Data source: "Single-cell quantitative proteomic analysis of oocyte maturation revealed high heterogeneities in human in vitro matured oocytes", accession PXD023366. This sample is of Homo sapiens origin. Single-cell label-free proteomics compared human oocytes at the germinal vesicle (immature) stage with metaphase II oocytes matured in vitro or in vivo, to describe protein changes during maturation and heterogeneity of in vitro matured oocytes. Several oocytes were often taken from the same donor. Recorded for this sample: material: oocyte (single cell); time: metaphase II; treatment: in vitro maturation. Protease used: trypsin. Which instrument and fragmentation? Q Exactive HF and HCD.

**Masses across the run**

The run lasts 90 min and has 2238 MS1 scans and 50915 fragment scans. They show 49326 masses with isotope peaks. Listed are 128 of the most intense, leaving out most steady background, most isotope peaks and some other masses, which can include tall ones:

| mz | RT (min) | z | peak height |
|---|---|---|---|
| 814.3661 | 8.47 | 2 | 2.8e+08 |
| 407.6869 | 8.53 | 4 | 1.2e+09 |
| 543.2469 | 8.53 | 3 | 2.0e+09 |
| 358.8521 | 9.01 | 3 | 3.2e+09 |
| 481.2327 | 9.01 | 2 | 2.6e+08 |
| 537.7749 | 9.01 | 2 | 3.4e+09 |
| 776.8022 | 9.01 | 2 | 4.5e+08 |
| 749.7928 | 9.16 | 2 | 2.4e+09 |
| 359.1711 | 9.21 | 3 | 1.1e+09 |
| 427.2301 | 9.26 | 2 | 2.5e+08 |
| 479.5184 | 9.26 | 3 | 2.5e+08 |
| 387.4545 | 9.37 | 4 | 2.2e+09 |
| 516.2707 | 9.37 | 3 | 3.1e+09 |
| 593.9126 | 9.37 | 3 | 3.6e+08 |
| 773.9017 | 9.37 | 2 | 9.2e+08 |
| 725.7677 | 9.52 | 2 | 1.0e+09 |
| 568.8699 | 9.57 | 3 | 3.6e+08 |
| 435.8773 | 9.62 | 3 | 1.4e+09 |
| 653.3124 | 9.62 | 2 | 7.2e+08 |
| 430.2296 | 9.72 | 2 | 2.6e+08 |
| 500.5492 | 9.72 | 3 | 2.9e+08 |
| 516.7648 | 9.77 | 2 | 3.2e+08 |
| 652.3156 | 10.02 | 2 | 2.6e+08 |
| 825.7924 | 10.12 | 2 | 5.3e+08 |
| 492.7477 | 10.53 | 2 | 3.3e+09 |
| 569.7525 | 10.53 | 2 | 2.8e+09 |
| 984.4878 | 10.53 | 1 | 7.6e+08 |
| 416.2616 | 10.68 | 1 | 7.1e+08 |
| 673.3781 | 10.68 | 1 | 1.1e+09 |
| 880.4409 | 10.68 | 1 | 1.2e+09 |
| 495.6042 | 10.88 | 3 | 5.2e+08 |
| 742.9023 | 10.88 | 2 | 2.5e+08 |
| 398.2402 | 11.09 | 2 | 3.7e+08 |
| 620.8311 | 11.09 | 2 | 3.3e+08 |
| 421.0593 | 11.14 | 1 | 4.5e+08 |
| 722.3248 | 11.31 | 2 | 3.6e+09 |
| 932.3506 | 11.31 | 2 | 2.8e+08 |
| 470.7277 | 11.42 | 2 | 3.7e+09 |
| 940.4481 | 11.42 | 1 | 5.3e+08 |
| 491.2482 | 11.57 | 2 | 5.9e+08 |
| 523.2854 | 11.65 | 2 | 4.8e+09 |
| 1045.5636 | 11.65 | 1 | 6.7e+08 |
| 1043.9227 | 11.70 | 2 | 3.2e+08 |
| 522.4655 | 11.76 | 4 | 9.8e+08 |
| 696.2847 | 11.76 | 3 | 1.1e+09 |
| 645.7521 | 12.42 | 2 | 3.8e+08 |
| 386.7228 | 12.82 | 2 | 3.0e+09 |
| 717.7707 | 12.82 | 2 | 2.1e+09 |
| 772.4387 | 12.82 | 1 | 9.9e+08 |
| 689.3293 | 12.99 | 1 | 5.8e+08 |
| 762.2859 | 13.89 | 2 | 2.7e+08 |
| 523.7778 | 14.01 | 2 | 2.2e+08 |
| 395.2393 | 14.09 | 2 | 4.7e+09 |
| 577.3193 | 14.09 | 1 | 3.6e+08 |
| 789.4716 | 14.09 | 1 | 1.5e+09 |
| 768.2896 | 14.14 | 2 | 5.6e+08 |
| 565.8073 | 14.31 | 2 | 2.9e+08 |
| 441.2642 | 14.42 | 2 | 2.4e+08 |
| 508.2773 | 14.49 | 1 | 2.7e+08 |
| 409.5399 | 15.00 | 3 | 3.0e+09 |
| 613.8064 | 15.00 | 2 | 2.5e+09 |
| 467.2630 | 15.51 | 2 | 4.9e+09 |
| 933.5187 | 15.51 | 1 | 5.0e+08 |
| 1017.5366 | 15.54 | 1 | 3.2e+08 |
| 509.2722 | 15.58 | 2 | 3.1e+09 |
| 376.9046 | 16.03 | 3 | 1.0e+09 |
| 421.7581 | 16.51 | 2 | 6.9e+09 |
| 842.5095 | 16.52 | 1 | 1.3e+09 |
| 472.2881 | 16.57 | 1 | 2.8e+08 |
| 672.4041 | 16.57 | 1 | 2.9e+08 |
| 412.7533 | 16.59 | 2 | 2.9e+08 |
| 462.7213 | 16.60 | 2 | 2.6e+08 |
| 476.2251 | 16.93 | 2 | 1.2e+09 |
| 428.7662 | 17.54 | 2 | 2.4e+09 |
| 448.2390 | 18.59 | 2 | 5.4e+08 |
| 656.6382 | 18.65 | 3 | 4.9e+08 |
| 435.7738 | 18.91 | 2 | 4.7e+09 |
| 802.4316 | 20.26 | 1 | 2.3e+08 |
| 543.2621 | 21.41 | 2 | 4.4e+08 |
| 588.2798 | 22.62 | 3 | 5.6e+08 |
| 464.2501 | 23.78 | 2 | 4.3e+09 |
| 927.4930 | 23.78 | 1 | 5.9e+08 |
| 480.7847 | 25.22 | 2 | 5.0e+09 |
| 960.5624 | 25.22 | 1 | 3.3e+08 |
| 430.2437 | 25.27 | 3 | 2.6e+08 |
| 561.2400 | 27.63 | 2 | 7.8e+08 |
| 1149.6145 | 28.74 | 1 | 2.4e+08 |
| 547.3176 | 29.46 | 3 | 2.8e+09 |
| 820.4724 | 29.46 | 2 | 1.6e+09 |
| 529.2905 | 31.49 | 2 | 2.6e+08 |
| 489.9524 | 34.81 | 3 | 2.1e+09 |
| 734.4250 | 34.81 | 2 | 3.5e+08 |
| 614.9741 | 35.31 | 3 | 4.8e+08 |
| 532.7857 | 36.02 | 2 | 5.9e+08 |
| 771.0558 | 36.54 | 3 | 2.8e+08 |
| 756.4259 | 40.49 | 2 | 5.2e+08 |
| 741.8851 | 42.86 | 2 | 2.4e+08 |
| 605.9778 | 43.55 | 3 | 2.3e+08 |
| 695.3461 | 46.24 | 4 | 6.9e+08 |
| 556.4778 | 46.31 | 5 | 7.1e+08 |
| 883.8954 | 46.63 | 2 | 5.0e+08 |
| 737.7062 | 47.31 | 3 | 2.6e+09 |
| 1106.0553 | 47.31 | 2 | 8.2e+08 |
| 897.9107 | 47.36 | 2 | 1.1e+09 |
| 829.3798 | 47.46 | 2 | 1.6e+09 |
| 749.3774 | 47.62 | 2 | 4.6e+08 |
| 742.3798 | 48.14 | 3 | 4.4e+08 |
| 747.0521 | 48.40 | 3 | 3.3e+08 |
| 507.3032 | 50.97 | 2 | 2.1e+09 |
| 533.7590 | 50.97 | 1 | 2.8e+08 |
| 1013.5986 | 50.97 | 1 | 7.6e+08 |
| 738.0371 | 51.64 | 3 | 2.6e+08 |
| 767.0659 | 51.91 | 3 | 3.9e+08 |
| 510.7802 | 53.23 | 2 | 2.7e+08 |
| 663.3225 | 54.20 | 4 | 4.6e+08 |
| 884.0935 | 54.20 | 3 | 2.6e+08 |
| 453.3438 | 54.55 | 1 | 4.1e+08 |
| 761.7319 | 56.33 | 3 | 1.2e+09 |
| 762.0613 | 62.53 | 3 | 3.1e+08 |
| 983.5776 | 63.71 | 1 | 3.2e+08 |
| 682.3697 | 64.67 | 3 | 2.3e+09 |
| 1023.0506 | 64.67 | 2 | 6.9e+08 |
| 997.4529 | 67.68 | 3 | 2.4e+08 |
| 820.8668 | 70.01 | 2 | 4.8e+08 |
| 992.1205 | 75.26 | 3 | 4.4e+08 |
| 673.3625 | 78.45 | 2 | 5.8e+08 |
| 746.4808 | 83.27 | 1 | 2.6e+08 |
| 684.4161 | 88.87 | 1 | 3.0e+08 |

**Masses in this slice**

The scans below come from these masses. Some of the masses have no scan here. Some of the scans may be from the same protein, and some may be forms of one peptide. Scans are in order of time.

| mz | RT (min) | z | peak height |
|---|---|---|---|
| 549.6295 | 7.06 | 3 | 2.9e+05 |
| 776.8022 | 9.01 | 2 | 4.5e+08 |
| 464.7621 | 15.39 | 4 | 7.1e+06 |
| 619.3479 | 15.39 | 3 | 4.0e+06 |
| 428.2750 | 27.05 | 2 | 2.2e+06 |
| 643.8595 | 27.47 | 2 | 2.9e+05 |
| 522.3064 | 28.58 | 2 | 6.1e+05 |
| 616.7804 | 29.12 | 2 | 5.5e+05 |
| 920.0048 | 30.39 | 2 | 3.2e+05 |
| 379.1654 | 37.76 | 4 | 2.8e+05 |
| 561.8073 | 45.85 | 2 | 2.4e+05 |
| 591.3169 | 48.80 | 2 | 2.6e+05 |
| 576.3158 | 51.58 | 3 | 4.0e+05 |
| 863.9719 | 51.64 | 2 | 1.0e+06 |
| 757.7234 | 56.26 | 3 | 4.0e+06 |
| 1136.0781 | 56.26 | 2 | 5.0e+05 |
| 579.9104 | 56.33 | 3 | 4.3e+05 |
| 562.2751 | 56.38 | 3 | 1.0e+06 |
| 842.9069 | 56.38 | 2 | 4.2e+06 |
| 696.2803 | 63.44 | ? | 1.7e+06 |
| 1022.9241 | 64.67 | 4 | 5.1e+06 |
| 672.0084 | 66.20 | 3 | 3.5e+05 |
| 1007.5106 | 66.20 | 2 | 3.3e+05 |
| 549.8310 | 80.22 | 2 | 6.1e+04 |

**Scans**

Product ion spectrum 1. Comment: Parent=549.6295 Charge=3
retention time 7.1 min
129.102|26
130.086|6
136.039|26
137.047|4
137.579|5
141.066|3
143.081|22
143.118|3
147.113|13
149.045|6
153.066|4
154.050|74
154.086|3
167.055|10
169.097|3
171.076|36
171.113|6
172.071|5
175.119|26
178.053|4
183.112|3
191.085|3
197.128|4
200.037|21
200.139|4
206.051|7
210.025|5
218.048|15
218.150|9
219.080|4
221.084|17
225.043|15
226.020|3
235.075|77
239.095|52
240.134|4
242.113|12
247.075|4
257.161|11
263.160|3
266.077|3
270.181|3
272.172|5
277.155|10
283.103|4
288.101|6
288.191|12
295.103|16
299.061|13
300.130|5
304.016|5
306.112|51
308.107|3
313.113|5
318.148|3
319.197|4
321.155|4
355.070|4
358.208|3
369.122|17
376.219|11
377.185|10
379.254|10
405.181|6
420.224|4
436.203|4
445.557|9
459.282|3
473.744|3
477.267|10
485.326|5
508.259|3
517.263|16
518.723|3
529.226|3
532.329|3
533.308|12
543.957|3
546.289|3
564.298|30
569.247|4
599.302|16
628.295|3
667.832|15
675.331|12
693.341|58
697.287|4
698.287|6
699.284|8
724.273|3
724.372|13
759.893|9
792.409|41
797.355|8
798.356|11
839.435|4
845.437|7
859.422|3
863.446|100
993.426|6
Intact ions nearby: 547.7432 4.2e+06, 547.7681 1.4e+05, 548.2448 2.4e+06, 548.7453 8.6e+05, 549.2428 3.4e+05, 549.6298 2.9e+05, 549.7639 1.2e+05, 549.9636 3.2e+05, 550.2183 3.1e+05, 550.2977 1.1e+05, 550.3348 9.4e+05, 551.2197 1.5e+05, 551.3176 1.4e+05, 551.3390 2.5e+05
Call: KALHSDRPPSASQPR
Estimated confidence: 0.90
Annotation: y1 = 175.119, y2 = 272.172, y8 = 839.435, y8^2 = 420.224, y11^2 = 599.302, y12^2 = 667.832, y12^3 = 445.557, y13^2 = 724.372, y14^2 = 759.893, b2 = 200.139, b2-NH3 = 183.112, parent-NH3^3 = 543.957

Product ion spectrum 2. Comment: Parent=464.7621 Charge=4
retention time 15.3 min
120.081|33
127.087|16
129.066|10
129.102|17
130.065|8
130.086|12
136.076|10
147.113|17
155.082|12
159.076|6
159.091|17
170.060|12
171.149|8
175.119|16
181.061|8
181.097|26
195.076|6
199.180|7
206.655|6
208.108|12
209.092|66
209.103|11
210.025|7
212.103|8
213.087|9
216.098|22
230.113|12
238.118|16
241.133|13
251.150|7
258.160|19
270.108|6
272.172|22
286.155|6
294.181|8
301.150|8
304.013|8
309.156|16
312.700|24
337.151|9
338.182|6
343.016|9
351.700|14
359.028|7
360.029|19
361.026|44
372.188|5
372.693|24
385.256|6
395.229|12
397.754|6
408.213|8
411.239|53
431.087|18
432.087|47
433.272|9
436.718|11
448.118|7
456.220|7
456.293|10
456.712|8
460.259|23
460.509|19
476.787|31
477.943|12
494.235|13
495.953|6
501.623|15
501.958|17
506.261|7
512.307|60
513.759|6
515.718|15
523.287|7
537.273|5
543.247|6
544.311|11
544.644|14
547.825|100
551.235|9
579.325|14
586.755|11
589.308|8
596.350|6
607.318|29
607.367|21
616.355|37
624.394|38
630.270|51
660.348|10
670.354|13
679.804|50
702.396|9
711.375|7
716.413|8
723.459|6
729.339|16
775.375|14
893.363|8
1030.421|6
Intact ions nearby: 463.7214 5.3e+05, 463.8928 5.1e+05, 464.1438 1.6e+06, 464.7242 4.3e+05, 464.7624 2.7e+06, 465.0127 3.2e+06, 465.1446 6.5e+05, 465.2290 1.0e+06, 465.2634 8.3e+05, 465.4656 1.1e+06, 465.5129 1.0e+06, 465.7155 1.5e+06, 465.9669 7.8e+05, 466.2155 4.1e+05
Call: QPGAASLHAASAAVPVRPR
Estimated confidence: 0.99
Annotation: y1 = 175.119, y2 = 272.172, y5 = 624.394, y5^2 = 312.700, y6 = 723.459, y7^2 = 397.754, y8^2 = 433.272, y9^2 = 476.787, y10^2 = 512.307, y11^2 = 547.825, y12^2 = 616.355, y12^3 = 411.239, y14^2 = 716.413, y14^3 = 477.943, y15^3 = 501.623, y17^3 = 544.311, y5-NH3 = 607.367, b2-H2O = 208.108, b2-NH3 = 209.092, b4-NH3 = 337.151, b6-H2O = 494.235, b7-H2O = 607.318, b8-H2O^2 = 372.693, b9-H2O^2 = 408.213, parent-H2O^4 = 460.259, parent-NH3^4 = 460.509, PG-CO internal = 127.087, GA internal = 129.066, PG internal = 155.082, AS internal = 159.076, HA internal = 209.103, AAS-H2O internal = 212.103, AAS internal = 230.113, LH internal = 251.150, AASA internal = 301.150, SLH internal = 338.182, y15^3 M+1 = 501.958, y17^3 M+1 = 544.644

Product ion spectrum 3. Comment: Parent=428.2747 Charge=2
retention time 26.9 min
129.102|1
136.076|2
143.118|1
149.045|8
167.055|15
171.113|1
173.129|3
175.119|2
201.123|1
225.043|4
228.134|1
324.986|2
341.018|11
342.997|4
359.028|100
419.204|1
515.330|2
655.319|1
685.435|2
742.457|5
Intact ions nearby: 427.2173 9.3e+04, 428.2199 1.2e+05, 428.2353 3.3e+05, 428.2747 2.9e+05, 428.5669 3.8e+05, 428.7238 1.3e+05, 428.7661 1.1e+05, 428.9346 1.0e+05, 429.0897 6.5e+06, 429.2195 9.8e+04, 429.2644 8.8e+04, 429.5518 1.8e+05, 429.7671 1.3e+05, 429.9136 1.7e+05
Call: LGGLQVLR
Estimated confidence: 0.90
Annotation: y1 = 175.119, y4 = 515.330, y6 = 685.435, y7 = 742.457, b2 = 171.113, b3 = 228.134, a2 = 143.118

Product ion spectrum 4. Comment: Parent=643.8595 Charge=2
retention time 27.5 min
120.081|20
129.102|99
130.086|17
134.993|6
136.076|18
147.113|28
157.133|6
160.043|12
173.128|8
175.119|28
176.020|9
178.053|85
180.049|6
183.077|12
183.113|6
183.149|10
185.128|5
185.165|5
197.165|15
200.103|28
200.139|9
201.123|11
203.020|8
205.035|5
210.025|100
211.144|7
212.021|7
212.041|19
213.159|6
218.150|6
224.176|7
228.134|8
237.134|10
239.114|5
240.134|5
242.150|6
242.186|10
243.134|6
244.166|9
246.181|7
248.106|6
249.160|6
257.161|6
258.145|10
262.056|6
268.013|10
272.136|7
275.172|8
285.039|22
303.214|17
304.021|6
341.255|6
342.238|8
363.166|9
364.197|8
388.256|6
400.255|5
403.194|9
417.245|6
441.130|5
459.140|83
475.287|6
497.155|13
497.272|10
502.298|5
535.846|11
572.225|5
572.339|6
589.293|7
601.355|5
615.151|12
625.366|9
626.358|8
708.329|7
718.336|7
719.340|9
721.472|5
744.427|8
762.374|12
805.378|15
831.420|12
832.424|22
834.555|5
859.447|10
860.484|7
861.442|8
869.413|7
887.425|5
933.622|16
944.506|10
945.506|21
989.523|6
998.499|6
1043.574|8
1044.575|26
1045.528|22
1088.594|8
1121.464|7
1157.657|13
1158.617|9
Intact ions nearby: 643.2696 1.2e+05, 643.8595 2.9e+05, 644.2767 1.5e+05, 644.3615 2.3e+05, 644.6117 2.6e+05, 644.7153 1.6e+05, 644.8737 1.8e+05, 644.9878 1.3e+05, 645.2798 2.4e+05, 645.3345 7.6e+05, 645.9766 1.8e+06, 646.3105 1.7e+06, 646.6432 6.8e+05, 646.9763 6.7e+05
Call: KLWDLEQQVK
Estimated confidence: 0.90
Annotation: y1 = 147.113, y2 = 246.181, y4 = 502.298, y6 = 744.427, y7 = 859.447, y8 = 1045.528, y9 = 1158.617, b2 = 242.186, y1-H2O = 129.102, y1-NH3 = 130.086, b2-H2O = 224.176

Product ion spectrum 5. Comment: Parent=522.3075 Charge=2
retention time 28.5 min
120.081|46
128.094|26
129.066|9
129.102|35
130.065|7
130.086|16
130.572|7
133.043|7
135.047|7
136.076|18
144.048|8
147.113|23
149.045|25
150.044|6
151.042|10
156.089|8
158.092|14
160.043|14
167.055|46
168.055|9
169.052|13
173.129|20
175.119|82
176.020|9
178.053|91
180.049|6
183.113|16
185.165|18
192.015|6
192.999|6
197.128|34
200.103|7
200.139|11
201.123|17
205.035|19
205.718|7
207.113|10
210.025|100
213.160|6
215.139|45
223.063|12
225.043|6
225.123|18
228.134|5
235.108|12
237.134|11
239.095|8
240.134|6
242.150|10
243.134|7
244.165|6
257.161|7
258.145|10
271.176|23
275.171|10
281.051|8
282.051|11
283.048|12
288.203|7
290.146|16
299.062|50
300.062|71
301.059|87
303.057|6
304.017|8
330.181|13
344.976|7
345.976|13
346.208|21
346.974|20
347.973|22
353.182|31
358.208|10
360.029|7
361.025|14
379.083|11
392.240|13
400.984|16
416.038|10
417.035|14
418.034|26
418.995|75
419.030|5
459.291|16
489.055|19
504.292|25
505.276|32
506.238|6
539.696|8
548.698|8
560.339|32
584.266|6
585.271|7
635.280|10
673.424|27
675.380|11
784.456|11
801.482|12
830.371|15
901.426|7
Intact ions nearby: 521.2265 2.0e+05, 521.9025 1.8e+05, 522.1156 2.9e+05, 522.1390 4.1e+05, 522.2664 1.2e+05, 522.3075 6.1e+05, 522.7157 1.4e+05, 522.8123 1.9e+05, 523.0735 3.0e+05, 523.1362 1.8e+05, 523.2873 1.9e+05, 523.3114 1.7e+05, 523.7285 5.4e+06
Call: ELQLTLAQK
Estimated confidence: 0.99
Annotation: y1 = 147.113, y2 = 275.171, y3 = 346.208, y4 = 459.291, y5 = 560.339, y6 = 673.424, y7 = 801.482, b2 = 243.134, y1-H2O = 129.102, y1-NH3 = 130.086, y2-H2O = 257.161, y2-NH3 = 258.145, y7-NH3 = 784.456, y7-H2O^2 = 392.240, b2-H2O = 225.123, b3-H2O = 353.182, a2 = 215.139

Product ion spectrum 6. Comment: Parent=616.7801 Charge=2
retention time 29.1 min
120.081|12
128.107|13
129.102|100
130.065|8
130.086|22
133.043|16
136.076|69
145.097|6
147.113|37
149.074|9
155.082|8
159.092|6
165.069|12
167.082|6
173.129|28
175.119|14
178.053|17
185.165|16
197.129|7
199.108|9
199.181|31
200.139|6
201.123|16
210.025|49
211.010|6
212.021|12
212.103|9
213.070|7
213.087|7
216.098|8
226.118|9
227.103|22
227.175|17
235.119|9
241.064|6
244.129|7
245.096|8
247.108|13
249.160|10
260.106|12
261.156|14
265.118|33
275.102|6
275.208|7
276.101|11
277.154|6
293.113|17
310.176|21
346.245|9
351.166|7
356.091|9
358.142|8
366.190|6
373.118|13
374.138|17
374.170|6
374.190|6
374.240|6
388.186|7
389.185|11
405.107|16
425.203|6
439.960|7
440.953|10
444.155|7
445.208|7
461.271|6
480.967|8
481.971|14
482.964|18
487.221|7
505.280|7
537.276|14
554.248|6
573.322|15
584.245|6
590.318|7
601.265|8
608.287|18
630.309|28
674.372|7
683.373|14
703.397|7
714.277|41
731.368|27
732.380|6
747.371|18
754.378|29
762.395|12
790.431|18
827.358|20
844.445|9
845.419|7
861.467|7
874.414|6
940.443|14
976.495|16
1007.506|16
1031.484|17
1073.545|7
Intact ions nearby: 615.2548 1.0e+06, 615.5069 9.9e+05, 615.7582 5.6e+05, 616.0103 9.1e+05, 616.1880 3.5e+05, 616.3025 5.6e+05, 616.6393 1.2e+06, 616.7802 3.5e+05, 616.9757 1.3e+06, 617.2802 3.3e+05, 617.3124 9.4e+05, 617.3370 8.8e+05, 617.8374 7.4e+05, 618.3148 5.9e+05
Call: EYLIC(cam)EDYK
Estimated confidence: 0.99
Annotation: y1 = 147.113, y2 = 310.176, y3 = 425.203, y4 = 554.248, y5 = 714.277, y6 = 827.358, y7 = 940.443, b2 = 293.113, y1-H2O = 129.102, y1-NH3 = 130.086, b2-H2O = 275.102, b3-H2O = 388.186, a2 = 265.118, C(cam)ED internal = 405.107, immonium C(cam) = 133.043, immonium Y = 136.076
Likely interfering peptide: M(ox)QLKPM(ox)EINPEMLNK, 3+, precursor 616.64. Ions: y2 = 261.156, b2 = 276.101, y3 = 374.240, b3 = 389.185, y4 = 505.280, y7 = 845.419

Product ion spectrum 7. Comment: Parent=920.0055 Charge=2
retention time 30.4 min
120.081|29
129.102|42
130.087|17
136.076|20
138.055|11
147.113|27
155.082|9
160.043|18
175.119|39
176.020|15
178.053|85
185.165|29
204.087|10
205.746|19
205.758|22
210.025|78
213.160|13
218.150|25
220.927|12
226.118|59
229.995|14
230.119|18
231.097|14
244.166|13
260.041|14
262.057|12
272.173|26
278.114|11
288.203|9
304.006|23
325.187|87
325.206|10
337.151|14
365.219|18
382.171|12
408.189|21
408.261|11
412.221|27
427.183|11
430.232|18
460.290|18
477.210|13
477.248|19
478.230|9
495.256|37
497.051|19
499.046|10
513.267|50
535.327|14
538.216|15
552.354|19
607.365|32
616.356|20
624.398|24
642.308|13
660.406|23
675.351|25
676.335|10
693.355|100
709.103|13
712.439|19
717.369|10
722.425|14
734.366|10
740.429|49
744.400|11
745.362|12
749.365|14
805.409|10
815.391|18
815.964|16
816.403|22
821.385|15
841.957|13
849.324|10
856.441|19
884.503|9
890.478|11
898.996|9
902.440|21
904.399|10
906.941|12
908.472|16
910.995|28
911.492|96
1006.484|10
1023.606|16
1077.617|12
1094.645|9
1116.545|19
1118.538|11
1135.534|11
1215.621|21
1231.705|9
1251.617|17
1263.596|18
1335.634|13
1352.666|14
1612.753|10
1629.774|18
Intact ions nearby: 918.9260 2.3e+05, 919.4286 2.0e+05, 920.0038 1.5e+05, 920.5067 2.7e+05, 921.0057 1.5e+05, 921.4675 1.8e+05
Against scan 2, this peptide measures about 17.02 Da lighter. The peaks in common include scan 2's y1, y2, y5 and y12^2.
Call: (pyro)-QPGAASLHAASAAVPVRPR
Estimated confidence: 0.99
Annotation: y1 = 175.119, y2 = 272.173, y5 = 624.398, y10 = 1023.606, y11 = 1094.645, y12 = 1231.705, y12^2 = 616.356, y17^2 = 815.964, b4 = 337.151, b5 = 408.189, b8 = 745.362, b9 = 816.403, b13 = 1116.545, b14 = 1215.621, y5-NH3 = 607.365, y11-NH3 = 1077.617, b6-H2O = 477.210, a8 = 717.369, parent-H2O^2 = 910.995, parent-NH3^2 = 911.492, PGA internal = 226.118

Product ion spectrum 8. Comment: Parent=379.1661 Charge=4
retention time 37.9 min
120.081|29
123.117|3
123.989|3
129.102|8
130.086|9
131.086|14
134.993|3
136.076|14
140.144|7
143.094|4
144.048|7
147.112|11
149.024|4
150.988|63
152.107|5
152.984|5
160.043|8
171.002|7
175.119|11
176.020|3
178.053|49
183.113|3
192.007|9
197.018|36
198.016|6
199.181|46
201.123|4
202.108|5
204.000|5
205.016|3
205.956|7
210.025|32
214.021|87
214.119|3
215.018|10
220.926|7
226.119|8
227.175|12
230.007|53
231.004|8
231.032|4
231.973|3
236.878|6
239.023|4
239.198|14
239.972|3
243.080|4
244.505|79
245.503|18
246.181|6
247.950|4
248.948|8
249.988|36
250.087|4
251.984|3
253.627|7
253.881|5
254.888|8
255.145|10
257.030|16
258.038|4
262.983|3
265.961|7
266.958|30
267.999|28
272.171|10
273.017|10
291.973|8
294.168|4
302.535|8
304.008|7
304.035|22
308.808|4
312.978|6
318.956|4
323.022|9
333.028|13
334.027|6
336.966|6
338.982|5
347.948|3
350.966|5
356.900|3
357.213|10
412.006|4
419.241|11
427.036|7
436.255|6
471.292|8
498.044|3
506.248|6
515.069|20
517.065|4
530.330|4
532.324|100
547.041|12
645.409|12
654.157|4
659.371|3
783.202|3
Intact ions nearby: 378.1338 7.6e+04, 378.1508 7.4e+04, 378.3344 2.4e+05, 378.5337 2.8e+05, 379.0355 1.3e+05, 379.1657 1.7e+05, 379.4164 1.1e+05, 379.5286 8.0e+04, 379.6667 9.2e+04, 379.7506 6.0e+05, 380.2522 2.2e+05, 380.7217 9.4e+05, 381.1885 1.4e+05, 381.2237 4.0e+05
Call: VNEEEEFIPQVK with an iron(III) ion in place of three protons (+52.911 Da); the site is not settled
Estimated confidence: 0.40
Annotation: y1 = 147.112, y2 = 246.181, y4 = 471.292, b2 = 214.119, b5 = 654.157, b6 = 783.202, y1-H2O = 129.102, y1-NH3 = 130.086, y3-NH3 = 357.213, immonium F = 120.081

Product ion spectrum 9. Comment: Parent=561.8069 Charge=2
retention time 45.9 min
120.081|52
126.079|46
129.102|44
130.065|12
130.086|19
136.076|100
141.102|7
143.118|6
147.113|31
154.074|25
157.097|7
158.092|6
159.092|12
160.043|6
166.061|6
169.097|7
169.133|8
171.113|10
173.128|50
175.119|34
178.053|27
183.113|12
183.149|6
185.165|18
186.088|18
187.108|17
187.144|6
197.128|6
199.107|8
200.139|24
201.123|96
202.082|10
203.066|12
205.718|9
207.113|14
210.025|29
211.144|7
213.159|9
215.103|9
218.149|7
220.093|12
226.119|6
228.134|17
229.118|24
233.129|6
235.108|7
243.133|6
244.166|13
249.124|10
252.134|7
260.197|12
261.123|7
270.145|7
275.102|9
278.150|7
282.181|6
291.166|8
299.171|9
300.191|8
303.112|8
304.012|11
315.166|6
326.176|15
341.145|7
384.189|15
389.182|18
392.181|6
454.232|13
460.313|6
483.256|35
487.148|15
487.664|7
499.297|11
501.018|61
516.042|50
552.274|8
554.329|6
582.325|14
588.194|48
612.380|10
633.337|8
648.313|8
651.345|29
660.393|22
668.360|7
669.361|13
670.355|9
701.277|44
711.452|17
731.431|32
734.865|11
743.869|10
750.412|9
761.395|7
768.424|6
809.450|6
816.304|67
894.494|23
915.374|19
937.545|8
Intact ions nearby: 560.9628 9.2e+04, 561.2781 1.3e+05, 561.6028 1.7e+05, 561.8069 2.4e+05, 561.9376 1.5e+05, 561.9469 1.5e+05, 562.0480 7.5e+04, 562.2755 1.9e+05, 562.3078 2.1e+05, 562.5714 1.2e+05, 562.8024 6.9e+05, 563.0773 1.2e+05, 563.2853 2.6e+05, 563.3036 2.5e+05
Call: DLYAAESIIK
Estimated confidence: 0.99
Annotation: y1 = 147.113, y2 = 260.197, y4 = 460.313, y6 = 660.393, y7 = 731.431, y8 = 894.494, b2 = 229.118, b3 = 392.181, y1-H2O = 129.102, y1-NH3 = 130.086, a2 = 201.123, immonium Y = 136.076

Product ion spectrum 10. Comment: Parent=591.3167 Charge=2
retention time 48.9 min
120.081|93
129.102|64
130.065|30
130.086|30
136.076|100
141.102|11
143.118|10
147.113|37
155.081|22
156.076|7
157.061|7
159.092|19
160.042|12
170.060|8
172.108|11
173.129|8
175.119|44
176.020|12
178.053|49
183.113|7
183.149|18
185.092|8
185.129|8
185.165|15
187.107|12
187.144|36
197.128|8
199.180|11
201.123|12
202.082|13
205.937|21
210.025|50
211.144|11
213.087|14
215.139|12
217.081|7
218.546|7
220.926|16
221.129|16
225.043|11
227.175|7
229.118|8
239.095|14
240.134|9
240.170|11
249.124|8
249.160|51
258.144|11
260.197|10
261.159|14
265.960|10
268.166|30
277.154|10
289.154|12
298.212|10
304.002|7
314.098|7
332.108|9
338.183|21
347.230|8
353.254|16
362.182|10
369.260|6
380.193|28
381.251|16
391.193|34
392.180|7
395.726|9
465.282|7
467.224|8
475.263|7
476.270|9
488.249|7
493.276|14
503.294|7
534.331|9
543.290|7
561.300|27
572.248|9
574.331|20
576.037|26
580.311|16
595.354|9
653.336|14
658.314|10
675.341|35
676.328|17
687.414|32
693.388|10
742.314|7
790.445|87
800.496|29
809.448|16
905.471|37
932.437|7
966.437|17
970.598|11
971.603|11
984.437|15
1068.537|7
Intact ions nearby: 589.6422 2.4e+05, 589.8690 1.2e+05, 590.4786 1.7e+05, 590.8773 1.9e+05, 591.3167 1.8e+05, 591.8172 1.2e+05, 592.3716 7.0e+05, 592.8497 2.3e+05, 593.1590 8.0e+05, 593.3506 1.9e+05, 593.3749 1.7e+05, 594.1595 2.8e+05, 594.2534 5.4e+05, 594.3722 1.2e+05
Call: LYDPLLEYR
Estimated confidence: 0.99
Annotation: y1 = 175.119, y2 = 338.183, y3 = 467.224, y4 = 580.311, y5 = 693.388, y6 = 790.445, y6^2 = 395.726, y7 = 905.471, y8 = 1068.537, b2 = 277.154, b3 = 392.180, a2 = 249.160, immonium Y = 136.076

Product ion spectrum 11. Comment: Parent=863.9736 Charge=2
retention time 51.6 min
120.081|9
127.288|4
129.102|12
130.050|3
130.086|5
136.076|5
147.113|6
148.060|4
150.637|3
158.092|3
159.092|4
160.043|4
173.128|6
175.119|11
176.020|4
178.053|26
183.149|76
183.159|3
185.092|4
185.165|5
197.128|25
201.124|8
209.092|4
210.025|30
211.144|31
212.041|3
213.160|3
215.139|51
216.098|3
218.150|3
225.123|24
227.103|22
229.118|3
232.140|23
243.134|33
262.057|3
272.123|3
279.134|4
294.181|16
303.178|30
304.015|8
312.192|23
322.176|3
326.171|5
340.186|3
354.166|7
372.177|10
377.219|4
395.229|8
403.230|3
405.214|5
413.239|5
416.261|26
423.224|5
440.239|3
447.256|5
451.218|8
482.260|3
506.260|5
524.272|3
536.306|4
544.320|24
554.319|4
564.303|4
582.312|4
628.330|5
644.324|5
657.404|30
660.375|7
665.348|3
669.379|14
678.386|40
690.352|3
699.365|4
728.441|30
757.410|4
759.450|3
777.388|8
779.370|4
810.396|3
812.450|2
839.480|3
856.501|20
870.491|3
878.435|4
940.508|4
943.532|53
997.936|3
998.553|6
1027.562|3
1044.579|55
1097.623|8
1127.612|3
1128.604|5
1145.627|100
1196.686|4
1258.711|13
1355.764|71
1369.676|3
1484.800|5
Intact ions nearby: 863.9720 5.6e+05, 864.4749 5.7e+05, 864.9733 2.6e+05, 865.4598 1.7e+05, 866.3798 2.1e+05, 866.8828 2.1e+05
Call: ELEPITTSQALQIAGR
Estimated confidence: 0.99
Annotation: y1 = 175.119, y2 = 232.140, y3 = 303.178, y4 = 416.261, y5 = 544.320, y6 = 657.404, y7 = 728.441, y8 = 856.501, y9 = 943.532, y10 = 1044.579, y11 = 1145.627, y12 = 1258.711, y13 = 1355.764, y13^2 = 678.386, y14 = 1484.800, b2 = 243.134, b3 = 372.177, b5 = 582.312, y1-NH3 = 158.092, y8-NH3 = 839.480, y10-NH3 = 1027.562, y11-H2O = 1127.612, y11-NH3 = 1128.604, y13-H2O^2 = 669.379, b2-H2O = 225.123, b3-H2O = 354.166, b4-H2O = 451.218, b5-H2O = 564.303, b6-H2O = 665.348, a2 = 215.139, a5 = 554.319, PI-CO internal = 183.149, EP-H2O internal = 209.092, PI internal = 211.144, SQ internal = 216.098, EP internal = 227.103, PIT-H2O internal = 294.181, PIT internal = 312.192, LEP-H2O internal = 322.176, LEP internal = 340.186, PITT internal = 413.239, PITTSQ internal = 628.330

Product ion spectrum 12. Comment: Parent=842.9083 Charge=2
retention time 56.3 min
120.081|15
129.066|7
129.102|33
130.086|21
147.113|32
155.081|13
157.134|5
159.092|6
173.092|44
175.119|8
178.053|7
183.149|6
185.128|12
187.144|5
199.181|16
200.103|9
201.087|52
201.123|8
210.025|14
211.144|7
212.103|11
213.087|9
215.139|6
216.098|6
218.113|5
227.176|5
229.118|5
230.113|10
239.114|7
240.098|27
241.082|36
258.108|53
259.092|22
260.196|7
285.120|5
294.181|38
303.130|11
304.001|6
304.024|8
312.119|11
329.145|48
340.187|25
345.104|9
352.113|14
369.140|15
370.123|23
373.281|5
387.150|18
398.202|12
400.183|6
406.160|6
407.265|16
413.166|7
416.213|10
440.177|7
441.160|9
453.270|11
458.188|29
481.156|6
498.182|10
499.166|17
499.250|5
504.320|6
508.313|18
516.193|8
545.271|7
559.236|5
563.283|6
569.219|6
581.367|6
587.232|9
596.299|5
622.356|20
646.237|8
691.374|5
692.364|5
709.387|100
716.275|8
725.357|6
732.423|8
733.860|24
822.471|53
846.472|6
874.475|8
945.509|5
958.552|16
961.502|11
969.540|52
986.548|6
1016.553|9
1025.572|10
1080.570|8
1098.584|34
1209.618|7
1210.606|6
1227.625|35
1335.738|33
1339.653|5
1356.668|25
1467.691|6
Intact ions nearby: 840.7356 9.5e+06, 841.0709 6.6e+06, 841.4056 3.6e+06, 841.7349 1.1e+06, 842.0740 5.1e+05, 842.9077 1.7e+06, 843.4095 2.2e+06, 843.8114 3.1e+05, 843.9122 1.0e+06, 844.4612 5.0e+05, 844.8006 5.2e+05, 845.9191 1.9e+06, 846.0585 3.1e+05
Call: AEQEEEFISNTLFK
Estimated confidence: 0.99
Annotation: y1 = 147.113, y2 = 294.181, y3 = 407.265, y4 = 508.313, y5 = 622.356, y6 = 709.387, y7 = 822.471, y8 = 969.540, y9 = 1098.584, y10 = 1227.625, y11 = 1356.668, b2 = 201.087, b3 = 329.145, b4 = 458.188, b5 = 587.232, b6 = 716.275, y1-H2O = 129.102, y1-NH3 = 130.086, y6-H2O = 691.374, y6-NH3 = 692.364, y9-H2O = 1080.570, y10-H2O = 1209.618, y10-NH3 = 1210.606, y11-NH3 = 1339.653, y12-NH3 = 1467.691, y12-H2O^2 = 733.860, b3-NH3 = 312.119, b4-H2O = 440.177, b4-NH3 = 441.160, b5-H2O = 569.219, a2 = 173.092, a5 = 559.236, TL-CO internal = 187.144, IS internal = 201.123, TL internal = 215.139, NT internal = 216.098, EQ-CO internal = 230.113, EQ-H2O internal = 240.098, EE-H2O internal = 241.082, EQ internal = 258.108, EE internal = 259.092, SNT-H2O internal = 285.120, SNT internal = 303.130, EQE-H2O internal = 369.140, EQE internal = 387.150, EEF internal = 406.160, ISNT internal = 416.213, EQEE internal = 516.193, immonium F = 120.081

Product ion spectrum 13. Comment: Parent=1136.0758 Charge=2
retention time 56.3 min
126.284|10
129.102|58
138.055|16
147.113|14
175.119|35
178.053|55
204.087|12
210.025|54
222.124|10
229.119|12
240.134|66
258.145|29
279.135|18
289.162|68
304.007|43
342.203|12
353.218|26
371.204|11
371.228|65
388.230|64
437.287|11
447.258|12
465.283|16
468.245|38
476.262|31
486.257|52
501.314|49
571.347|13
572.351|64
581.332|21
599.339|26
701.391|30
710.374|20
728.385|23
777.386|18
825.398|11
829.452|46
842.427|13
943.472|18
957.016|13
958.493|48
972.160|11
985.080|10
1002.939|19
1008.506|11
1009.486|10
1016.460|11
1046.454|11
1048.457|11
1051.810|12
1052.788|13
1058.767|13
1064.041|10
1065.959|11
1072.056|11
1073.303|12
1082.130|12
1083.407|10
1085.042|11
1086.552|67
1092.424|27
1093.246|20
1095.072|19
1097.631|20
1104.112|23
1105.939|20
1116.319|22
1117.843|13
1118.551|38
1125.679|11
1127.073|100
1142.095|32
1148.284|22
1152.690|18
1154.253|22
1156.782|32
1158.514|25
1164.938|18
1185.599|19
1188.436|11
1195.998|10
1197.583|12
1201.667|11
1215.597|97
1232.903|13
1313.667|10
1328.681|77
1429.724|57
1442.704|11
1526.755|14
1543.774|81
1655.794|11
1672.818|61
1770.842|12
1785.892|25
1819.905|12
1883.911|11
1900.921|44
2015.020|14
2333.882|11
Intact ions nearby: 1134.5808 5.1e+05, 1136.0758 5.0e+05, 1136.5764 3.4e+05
Call: EKIDLENTLEQEQEALVNR
Estimated confidence: 0.99
Annotation: y1 = 175.119, y2 = 289.162, y3 = 388.230, y4 = 501.314, y5 = 572.351, y6 = 701.391, y7 = 829.452, y8 = 958.493, y9 = 1086.552, y10 = 1215.597, y11 = 1328.681, y12 = 1429.724, y13 = 1543.774, y14 = 1672.818, y15 = 1785.892, y16 = 1900.921, b2 = 258.145, b3 = 371.228, b4 = 486.257, b5 = 599.339, b6 = 728.385, b7 = 842.427, b8 = 943.472, b10 = 1185.599, b11 = 1313.667, b12 = 1442.704, b15 = 1770.842, b16 = 1883.911, y3-NH3 = 371.204, y10-H2O = 1197.583, y13-NH3 = 1526.755, y14-NH3 = 1655.794, b2-H2O = 240.134, b3-H2O = 353.218, b4-H2O = 468.245, b5-H2O = 581.332, b6-H2O = 710.374, b7-NH3 = 825.398, a5 = 571.347, parent-H2O^2 = 1127.073, ID internal = 229.119, IDL internal = 342.203

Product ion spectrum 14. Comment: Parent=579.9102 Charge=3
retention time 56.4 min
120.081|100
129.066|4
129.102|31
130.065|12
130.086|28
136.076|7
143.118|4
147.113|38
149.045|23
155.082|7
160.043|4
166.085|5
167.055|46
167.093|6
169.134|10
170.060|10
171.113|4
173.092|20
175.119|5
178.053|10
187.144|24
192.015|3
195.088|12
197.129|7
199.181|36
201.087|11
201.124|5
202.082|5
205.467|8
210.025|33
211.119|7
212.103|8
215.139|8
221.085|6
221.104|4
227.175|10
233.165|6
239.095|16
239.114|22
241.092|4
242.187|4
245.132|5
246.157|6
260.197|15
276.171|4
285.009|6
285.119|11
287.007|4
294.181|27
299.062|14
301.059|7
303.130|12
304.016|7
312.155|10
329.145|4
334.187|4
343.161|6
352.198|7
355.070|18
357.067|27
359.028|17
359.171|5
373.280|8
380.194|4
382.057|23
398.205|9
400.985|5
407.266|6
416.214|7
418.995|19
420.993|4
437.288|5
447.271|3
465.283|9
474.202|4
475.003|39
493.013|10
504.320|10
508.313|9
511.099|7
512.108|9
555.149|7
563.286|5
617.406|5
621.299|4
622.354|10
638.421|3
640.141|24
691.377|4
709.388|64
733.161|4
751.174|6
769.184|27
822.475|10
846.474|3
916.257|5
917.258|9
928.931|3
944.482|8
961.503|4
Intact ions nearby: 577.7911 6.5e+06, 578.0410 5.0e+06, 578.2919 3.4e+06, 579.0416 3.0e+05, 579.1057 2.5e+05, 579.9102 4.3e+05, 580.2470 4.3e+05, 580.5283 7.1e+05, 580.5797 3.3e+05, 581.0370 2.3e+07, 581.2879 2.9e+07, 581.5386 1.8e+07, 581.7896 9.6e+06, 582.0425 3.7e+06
Relative to scan 12, the neutral mass is about 52.91 Da heavier. The peaks in common include that scan's b3, y1, y2, y3, y4, y5, y6 and y7. Shifted by that mass: scan 12's b4 to 511.099, b5 to 640.141, b6 to 769.184.
Call: AEQEEEFISNTLFK, carrying an iron(III) ion in place of three protons (+52.911 Da) at an undetermined site
Estimated confidence: 0.90
Annotation: y1 = 147.113, y2 = 294.181, y3 = 407.266, y4 = 508.313, y5 = 622.354, y6 = 709.388, y7 = 822.475, b2 = 201.087, b3 = 329.145, b4 = 511.099, b5 = 640.141, b6 = 769.184, b7 = 916.257, y1-H2O = 129.102, y1-NH3 = 130.086, y2-H2O = 276.171, y6-H2O = 691.377, b6-H2O = 751.174, a2 = 173.092, SNT-H2O internal = 285.119, SNT internal = 303.130, ISNT internal = 416.214, immonium F = 120.081

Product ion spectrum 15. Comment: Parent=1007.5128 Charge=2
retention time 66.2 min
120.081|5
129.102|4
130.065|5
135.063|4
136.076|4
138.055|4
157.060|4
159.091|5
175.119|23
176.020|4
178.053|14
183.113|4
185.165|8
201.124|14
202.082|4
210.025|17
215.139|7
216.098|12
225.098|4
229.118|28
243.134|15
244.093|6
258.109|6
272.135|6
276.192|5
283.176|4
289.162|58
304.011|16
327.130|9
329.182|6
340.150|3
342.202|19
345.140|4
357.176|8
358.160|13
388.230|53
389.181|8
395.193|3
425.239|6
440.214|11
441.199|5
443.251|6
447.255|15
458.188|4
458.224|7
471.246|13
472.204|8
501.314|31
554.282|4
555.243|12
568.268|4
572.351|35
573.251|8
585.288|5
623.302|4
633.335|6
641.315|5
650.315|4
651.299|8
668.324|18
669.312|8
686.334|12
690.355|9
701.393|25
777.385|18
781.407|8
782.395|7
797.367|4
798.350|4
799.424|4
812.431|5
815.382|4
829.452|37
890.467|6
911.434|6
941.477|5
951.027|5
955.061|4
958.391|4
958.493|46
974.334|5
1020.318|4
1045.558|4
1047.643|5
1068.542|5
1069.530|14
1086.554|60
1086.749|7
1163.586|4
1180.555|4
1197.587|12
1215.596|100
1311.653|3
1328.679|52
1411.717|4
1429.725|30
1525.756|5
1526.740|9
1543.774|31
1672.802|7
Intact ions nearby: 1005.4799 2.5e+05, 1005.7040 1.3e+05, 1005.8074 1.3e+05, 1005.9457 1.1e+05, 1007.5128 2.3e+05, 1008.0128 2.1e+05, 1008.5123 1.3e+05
Relative to scan 13, the neutral mass is about 257.13 Da lighter. Recurring here: scan 13's y7, y8, y9, y10, y11, y12, y13 and y14. Moved by the same mass: that scan's b6 to 471.246 (b4 here), b7 to 585.288 (b5 here), b8 to 686.334 (b6 here).
Call: IDLENTLEQEQEALVNR
Estimated confidence: 0.99
Annotation: y1 = 175.119, y2 = 289.162, y3 = 388.230, y4 = 501.314, y5 = 572.351, y6 = 701.393, y7 = 829.452, y8 = 958.493, y9 = 1086.554, y10 = 1215.596, y11 = 1328.679, y12 = 1429.725, y13 = 1543.774, y14 = 1672.802, b2 = 229.118, b3 = 342.202, b4 = 471.246, b5 = 585.288, b6 = 686.334, b7 = 799.424, y2-NH3 = 272.135, y7-NH3 = 812.431, y8-NH3 = 941.477, y9-H2O = 1068.542, y9-NH3 = 1069.530, y10-H2O = 1197.587, y11-NH3 = 1311.653, y12-H2O = 1411.717, y13-H2O = 1525.756, y13-NH3 = 1526.740, b6-H2O = 668.324, b6-NH3 = 669.312, b7-H2O = 781.407, b7-NH3 = 782.395, b8-NH3 = 911.434, a2 = 201.124, a4 = 443.251, TL internal = 215.139, NT internal = 216.098, LE internal = 243.134, EN internal = 244.093, EQ internal = 258.109, ENT-H2O internal = 327.130, NTL internal = 329.182, DLE-H2O internal = 340.150, ENT internal = 345.140, LEN internal = 357.176, DLE internal = 358.160, EQEA internal = 458.188, LENT internal = 458.224, DLEN internal = 472.204

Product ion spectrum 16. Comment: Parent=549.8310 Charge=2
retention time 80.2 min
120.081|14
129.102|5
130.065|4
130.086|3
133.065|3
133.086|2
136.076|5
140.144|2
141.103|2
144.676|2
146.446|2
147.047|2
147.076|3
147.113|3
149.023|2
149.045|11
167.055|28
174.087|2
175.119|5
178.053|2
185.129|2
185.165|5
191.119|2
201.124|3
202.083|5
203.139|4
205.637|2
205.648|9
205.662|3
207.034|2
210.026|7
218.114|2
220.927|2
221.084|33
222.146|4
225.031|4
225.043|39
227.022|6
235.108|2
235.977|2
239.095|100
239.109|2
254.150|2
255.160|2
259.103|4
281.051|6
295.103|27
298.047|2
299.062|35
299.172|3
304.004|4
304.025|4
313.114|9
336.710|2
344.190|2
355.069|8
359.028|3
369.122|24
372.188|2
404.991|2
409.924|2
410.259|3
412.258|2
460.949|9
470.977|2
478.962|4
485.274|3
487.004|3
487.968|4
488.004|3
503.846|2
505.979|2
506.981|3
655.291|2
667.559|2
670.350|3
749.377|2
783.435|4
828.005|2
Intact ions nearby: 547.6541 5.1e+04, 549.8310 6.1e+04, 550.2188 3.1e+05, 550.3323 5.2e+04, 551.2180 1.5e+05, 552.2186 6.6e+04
Call: NSGLIGQLLIA
Estimated confidence: 0.90
Annotation: y2 = 203.139, b2 = 202.083, b3 = 259.103, b4 = 372.188, b5 = 485.274, b7 = 670.350, b8 = 783.435, y2-H2O = 185.129, a2 = 174.087, a4 = 344.190

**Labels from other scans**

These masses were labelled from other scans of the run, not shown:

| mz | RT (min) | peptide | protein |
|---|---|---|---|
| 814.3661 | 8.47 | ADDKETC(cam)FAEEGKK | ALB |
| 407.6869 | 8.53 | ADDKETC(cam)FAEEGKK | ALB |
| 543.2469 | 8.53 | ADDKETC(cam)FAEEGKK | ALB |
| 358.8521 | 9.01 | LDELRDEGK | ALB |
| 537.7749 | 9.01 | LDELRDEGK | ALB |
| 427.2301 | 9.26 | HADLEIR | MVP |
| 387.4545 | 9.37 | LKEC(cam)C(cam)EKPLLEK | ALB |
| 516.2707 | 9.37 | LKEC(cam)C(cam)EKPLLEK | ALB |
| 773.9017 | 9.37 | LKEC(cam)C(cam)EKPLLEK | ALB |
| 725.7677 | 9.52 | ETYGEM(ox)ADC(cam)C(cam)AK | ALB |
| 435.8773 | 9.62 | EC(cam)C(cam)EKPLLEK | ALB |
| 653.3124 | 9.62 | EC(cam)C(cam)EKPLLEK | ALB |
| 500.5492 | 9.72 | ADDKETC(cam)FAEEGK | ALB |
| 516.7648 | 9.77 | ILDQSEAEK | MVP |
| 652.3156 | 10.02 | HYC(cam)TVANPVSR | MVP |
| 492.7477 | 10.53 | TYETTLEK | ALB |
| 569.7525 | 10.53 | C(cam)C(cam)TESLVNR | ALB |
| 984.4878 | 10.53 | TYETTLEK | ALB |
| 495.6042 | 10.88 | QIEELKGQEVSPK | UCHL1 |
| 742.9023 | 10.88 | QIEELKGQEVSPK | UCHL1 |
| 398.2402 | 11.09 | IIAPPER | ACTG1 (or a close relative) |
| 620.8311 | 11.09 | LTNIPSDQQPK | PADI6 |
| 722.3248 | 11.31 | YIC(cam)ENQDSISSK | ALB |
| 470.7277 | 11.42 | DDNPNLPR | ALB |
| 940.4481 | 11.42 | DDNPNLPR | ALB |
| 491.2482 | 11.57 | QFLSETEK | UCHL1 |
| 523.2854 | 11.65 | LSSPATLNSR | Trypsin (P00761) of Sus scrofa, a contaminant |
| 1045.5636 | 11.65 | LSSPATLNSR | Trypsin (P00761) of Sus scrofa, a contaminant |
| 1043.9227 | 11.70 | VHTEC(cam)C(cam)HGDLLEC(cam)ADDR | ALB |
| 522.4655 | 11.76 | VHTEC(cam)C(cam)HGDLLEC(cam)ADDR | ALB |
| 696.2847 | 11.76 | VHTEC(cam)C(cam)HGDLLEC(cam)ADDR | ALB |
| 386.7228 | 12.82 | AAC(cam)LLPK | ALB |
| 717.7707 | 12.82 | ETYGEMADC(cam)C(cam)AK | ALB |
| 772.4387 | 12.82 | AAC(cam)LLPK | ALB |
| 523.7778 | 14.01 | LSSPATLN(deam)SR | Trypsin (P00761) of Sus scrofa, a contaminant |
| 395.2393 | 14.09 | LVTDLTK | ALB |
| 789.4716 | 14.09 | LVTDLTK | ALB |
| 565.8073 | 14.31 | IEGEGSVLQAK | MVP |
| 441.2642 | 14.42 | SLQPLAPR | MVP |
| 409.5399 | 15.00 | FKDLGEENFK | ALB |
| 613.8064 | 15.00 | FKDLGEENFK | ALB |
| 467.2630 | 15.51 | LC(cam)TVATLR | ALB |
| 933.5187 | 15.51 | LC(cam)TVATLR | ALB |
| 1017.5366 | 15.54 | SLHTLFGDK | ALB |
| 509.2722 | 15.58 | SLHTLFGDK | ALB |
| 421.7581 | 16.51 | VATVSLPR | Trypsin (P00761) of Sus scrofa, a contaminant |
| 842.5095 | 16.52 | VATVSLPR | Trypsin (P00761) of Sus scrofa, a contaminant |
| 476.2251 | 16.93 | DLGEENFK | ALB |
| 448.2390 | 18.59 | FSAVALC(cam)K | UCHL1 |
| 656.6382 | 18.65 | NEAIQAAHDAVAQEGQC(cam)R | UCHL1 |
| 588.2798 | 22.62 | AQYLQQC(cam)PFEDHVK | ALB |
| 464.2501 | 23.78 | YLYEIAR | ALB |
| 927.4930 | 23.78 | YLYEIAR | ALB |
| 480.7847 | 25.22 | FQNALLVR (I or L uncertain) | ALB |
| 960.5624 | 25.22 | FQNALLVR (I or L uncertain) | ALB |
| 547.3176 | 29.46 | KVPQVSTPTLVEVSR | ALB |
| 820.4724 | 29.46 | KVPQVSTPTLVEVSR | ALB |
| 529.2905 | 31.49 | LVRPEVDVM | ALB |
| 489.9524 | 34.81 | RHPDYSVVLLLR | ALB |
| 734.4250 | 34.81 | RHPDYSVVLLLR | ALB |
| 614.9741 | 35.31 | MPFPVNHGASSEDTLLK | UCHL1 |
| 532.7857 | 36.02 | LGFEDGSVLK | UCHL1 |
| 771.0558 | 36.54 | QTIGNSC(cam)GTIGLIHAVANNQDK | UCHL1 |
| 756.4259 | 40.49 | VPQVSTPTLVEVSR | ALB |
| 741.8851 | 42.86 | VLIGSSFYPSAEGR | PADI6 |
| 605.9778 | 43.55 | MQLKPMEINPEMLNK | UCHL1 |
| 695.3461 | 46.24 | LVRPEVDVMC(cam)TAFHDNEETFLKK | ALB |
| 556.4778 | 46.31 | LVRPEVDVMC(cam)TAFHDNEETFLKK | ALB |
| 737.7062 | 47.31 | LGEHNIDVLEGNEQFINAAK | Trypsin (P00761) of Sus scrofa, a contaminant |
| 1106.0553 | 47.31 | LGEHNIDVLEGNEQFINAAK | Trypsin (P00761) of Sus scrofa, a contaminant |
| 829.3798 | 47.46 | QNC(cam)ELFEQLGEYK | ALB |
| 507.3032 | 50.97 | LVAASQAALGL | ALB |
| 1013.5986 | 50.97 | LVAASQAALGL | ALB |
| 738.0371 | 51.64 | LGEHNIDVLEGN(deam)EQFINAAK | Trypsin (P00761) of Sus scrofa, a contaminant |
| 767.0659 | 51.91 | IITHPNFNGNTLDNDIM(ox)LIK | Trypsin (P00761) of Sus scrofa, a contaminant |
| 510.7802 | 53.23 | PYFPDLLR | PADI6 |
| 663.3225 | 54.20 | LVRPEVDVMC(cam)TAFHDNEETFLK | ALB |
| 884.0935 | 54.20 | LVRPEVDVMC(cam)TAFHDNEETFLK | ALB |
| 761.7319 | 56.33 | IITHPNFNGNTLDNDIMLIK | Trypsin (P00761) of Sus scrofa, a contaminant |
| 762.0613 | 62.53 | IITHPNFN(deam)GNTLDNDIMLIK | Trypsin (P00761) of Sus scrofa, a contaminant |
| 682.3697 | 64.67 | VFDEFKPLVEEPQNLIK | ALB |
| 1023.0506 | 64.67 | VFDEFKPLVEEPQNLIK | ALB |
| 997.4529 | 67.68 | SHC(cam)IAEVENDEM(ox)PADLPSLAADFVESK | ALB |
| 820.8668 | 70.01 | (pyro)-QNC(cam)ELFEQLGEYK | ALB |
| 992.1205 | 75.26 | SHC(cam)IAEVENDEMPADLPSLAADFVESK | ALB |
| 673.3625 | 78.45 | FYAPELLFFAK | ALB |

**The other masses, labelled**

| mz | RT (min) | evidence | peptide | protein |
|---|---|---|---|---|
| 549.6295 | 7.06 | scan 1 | KALHSDRPPSASQPR | VWA5A |
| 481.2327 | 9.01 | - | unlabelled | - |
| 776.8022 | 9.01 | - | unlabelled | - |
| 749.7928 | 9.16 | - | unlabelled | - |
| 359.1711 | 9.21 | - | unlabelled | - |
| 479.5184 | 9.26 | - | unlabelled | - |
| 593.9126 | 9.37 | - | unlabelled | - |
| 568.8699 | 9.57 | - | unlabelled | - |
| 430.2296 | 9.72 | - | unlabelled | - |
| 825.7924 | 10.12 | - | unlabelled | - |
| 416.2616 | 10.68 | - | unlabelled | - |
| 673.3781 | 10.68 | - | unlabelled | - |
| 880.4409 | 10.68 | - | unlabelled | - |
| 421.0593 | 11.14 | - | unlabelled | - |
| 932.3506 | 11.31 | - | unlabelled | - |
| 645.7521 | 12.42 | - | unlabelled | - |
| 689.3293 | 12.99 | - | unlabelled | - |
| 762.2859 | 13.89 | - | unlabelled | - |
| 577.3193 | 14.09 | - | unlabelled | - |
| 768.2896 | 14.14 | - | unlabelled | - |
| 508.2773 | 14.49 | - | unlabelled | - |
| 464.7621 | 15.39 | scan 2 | QPGAASLHAASAAVPVRPR | CCNI2 |
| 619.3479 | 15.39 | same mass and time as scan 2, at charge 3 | QPGAASLHAASAAVPVRPR | CCNI2 |
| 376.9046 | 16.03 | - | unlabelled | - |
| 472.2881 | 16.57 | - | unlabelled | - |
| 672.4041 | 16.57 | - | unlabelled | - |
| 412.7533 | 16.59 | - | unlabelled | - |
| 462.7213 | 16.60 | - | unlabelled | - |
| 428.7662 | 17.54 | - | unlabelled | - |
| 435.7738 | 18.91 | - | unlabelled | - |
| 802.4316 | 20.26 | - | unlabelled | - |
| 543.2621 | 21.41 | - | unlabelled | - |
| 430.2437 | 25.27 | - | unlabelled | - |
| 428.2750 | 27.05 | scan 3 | LGGLQVLR | SIL1 |
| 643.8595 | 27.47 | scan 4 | KLWDLEQQVK | UBXN11 |
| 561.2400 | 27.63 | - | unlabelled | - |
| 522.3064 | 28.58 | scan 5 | ELQLTLAQK | CEP250 |
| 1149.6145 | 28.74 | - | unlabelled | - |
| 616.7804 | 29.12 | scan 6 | EYLIC(cam)EDYK | BUB1B |
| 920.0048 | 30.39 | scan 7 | (pyro)-QPGAASLHAASAAVPVRPR | CCNI2 |
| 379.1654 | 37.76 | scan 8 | VNEEEEFIPQVK + an iron(III) ion in place of three protons (+52.911 Da) (site open) (only a guess) | CCNI2, if the peptide is right |
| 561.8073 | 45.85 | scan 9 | DLYAAESIIK | CRPPA |
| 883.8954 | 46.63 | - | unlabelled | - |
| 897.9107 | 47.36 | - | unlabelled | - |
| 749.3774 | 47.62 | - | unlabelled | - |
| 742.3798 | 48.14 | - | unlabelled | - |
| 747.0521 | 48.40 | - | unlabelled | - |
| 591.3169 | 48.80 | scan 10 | LYDPLLEYR | MTMR2 |
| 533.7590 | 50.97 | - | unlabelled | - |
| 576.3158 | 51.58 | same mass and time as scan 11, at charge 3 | ELEPITTSQALQIAGR | SUPV3L1 |
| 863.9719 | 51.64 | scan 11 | ELEPITTSQALQIAGR | SUPV3L1 |
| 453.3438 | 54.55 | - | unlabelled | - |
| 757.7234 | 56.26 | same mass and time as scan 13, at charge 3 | EKIDLENTLEQEQEALVNR | CCDC6 |
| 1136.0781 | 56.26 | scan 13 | EKIDLENTLEQEQEALVNR | CCDC6 |
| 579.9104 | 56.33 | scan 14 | AEQEEEFISNTLFK and an iron(III) ion in place of three protons (+52.911 Da), position not fixed by the fragments | CCDC6 |
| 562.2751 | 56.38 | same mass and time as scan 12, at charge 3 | AEQEEEFISNTLFK | CCDC6 |
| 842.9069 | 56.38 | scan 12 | AEQEEEFISNTLFK | CCDC6 |
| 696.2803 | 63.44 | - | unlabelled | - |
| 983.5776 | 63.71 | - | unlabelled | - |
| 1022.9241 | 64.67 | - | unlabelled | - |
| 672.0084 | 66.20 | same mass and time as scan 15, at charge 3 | IDLENTLEQEQEALVNR | CCDC6 |
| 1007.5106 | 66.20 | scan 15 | IDLENTLEQEQEALVNR | CCDC6 |
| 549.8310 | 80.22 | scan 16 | NSGLIGQLLIA | CRPPA |
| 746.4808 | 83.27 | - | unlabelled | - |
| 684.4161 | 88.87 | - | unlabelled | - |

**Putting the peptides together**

- Scans 9 and 16: 2 peptides of D-ribitol-5-phosphate cytidylyltransferase (CRPPA, A4D126). These scans cover residues 269-278 and 441-451 of its 451 residues.
- Scans 12, 13, 14 and 15: 3 peptides of Coiled-coil domain-containing protein 6 (CCDC6, Q16204). These scans cover residues 105-118 and 198-216 of its 474 residues.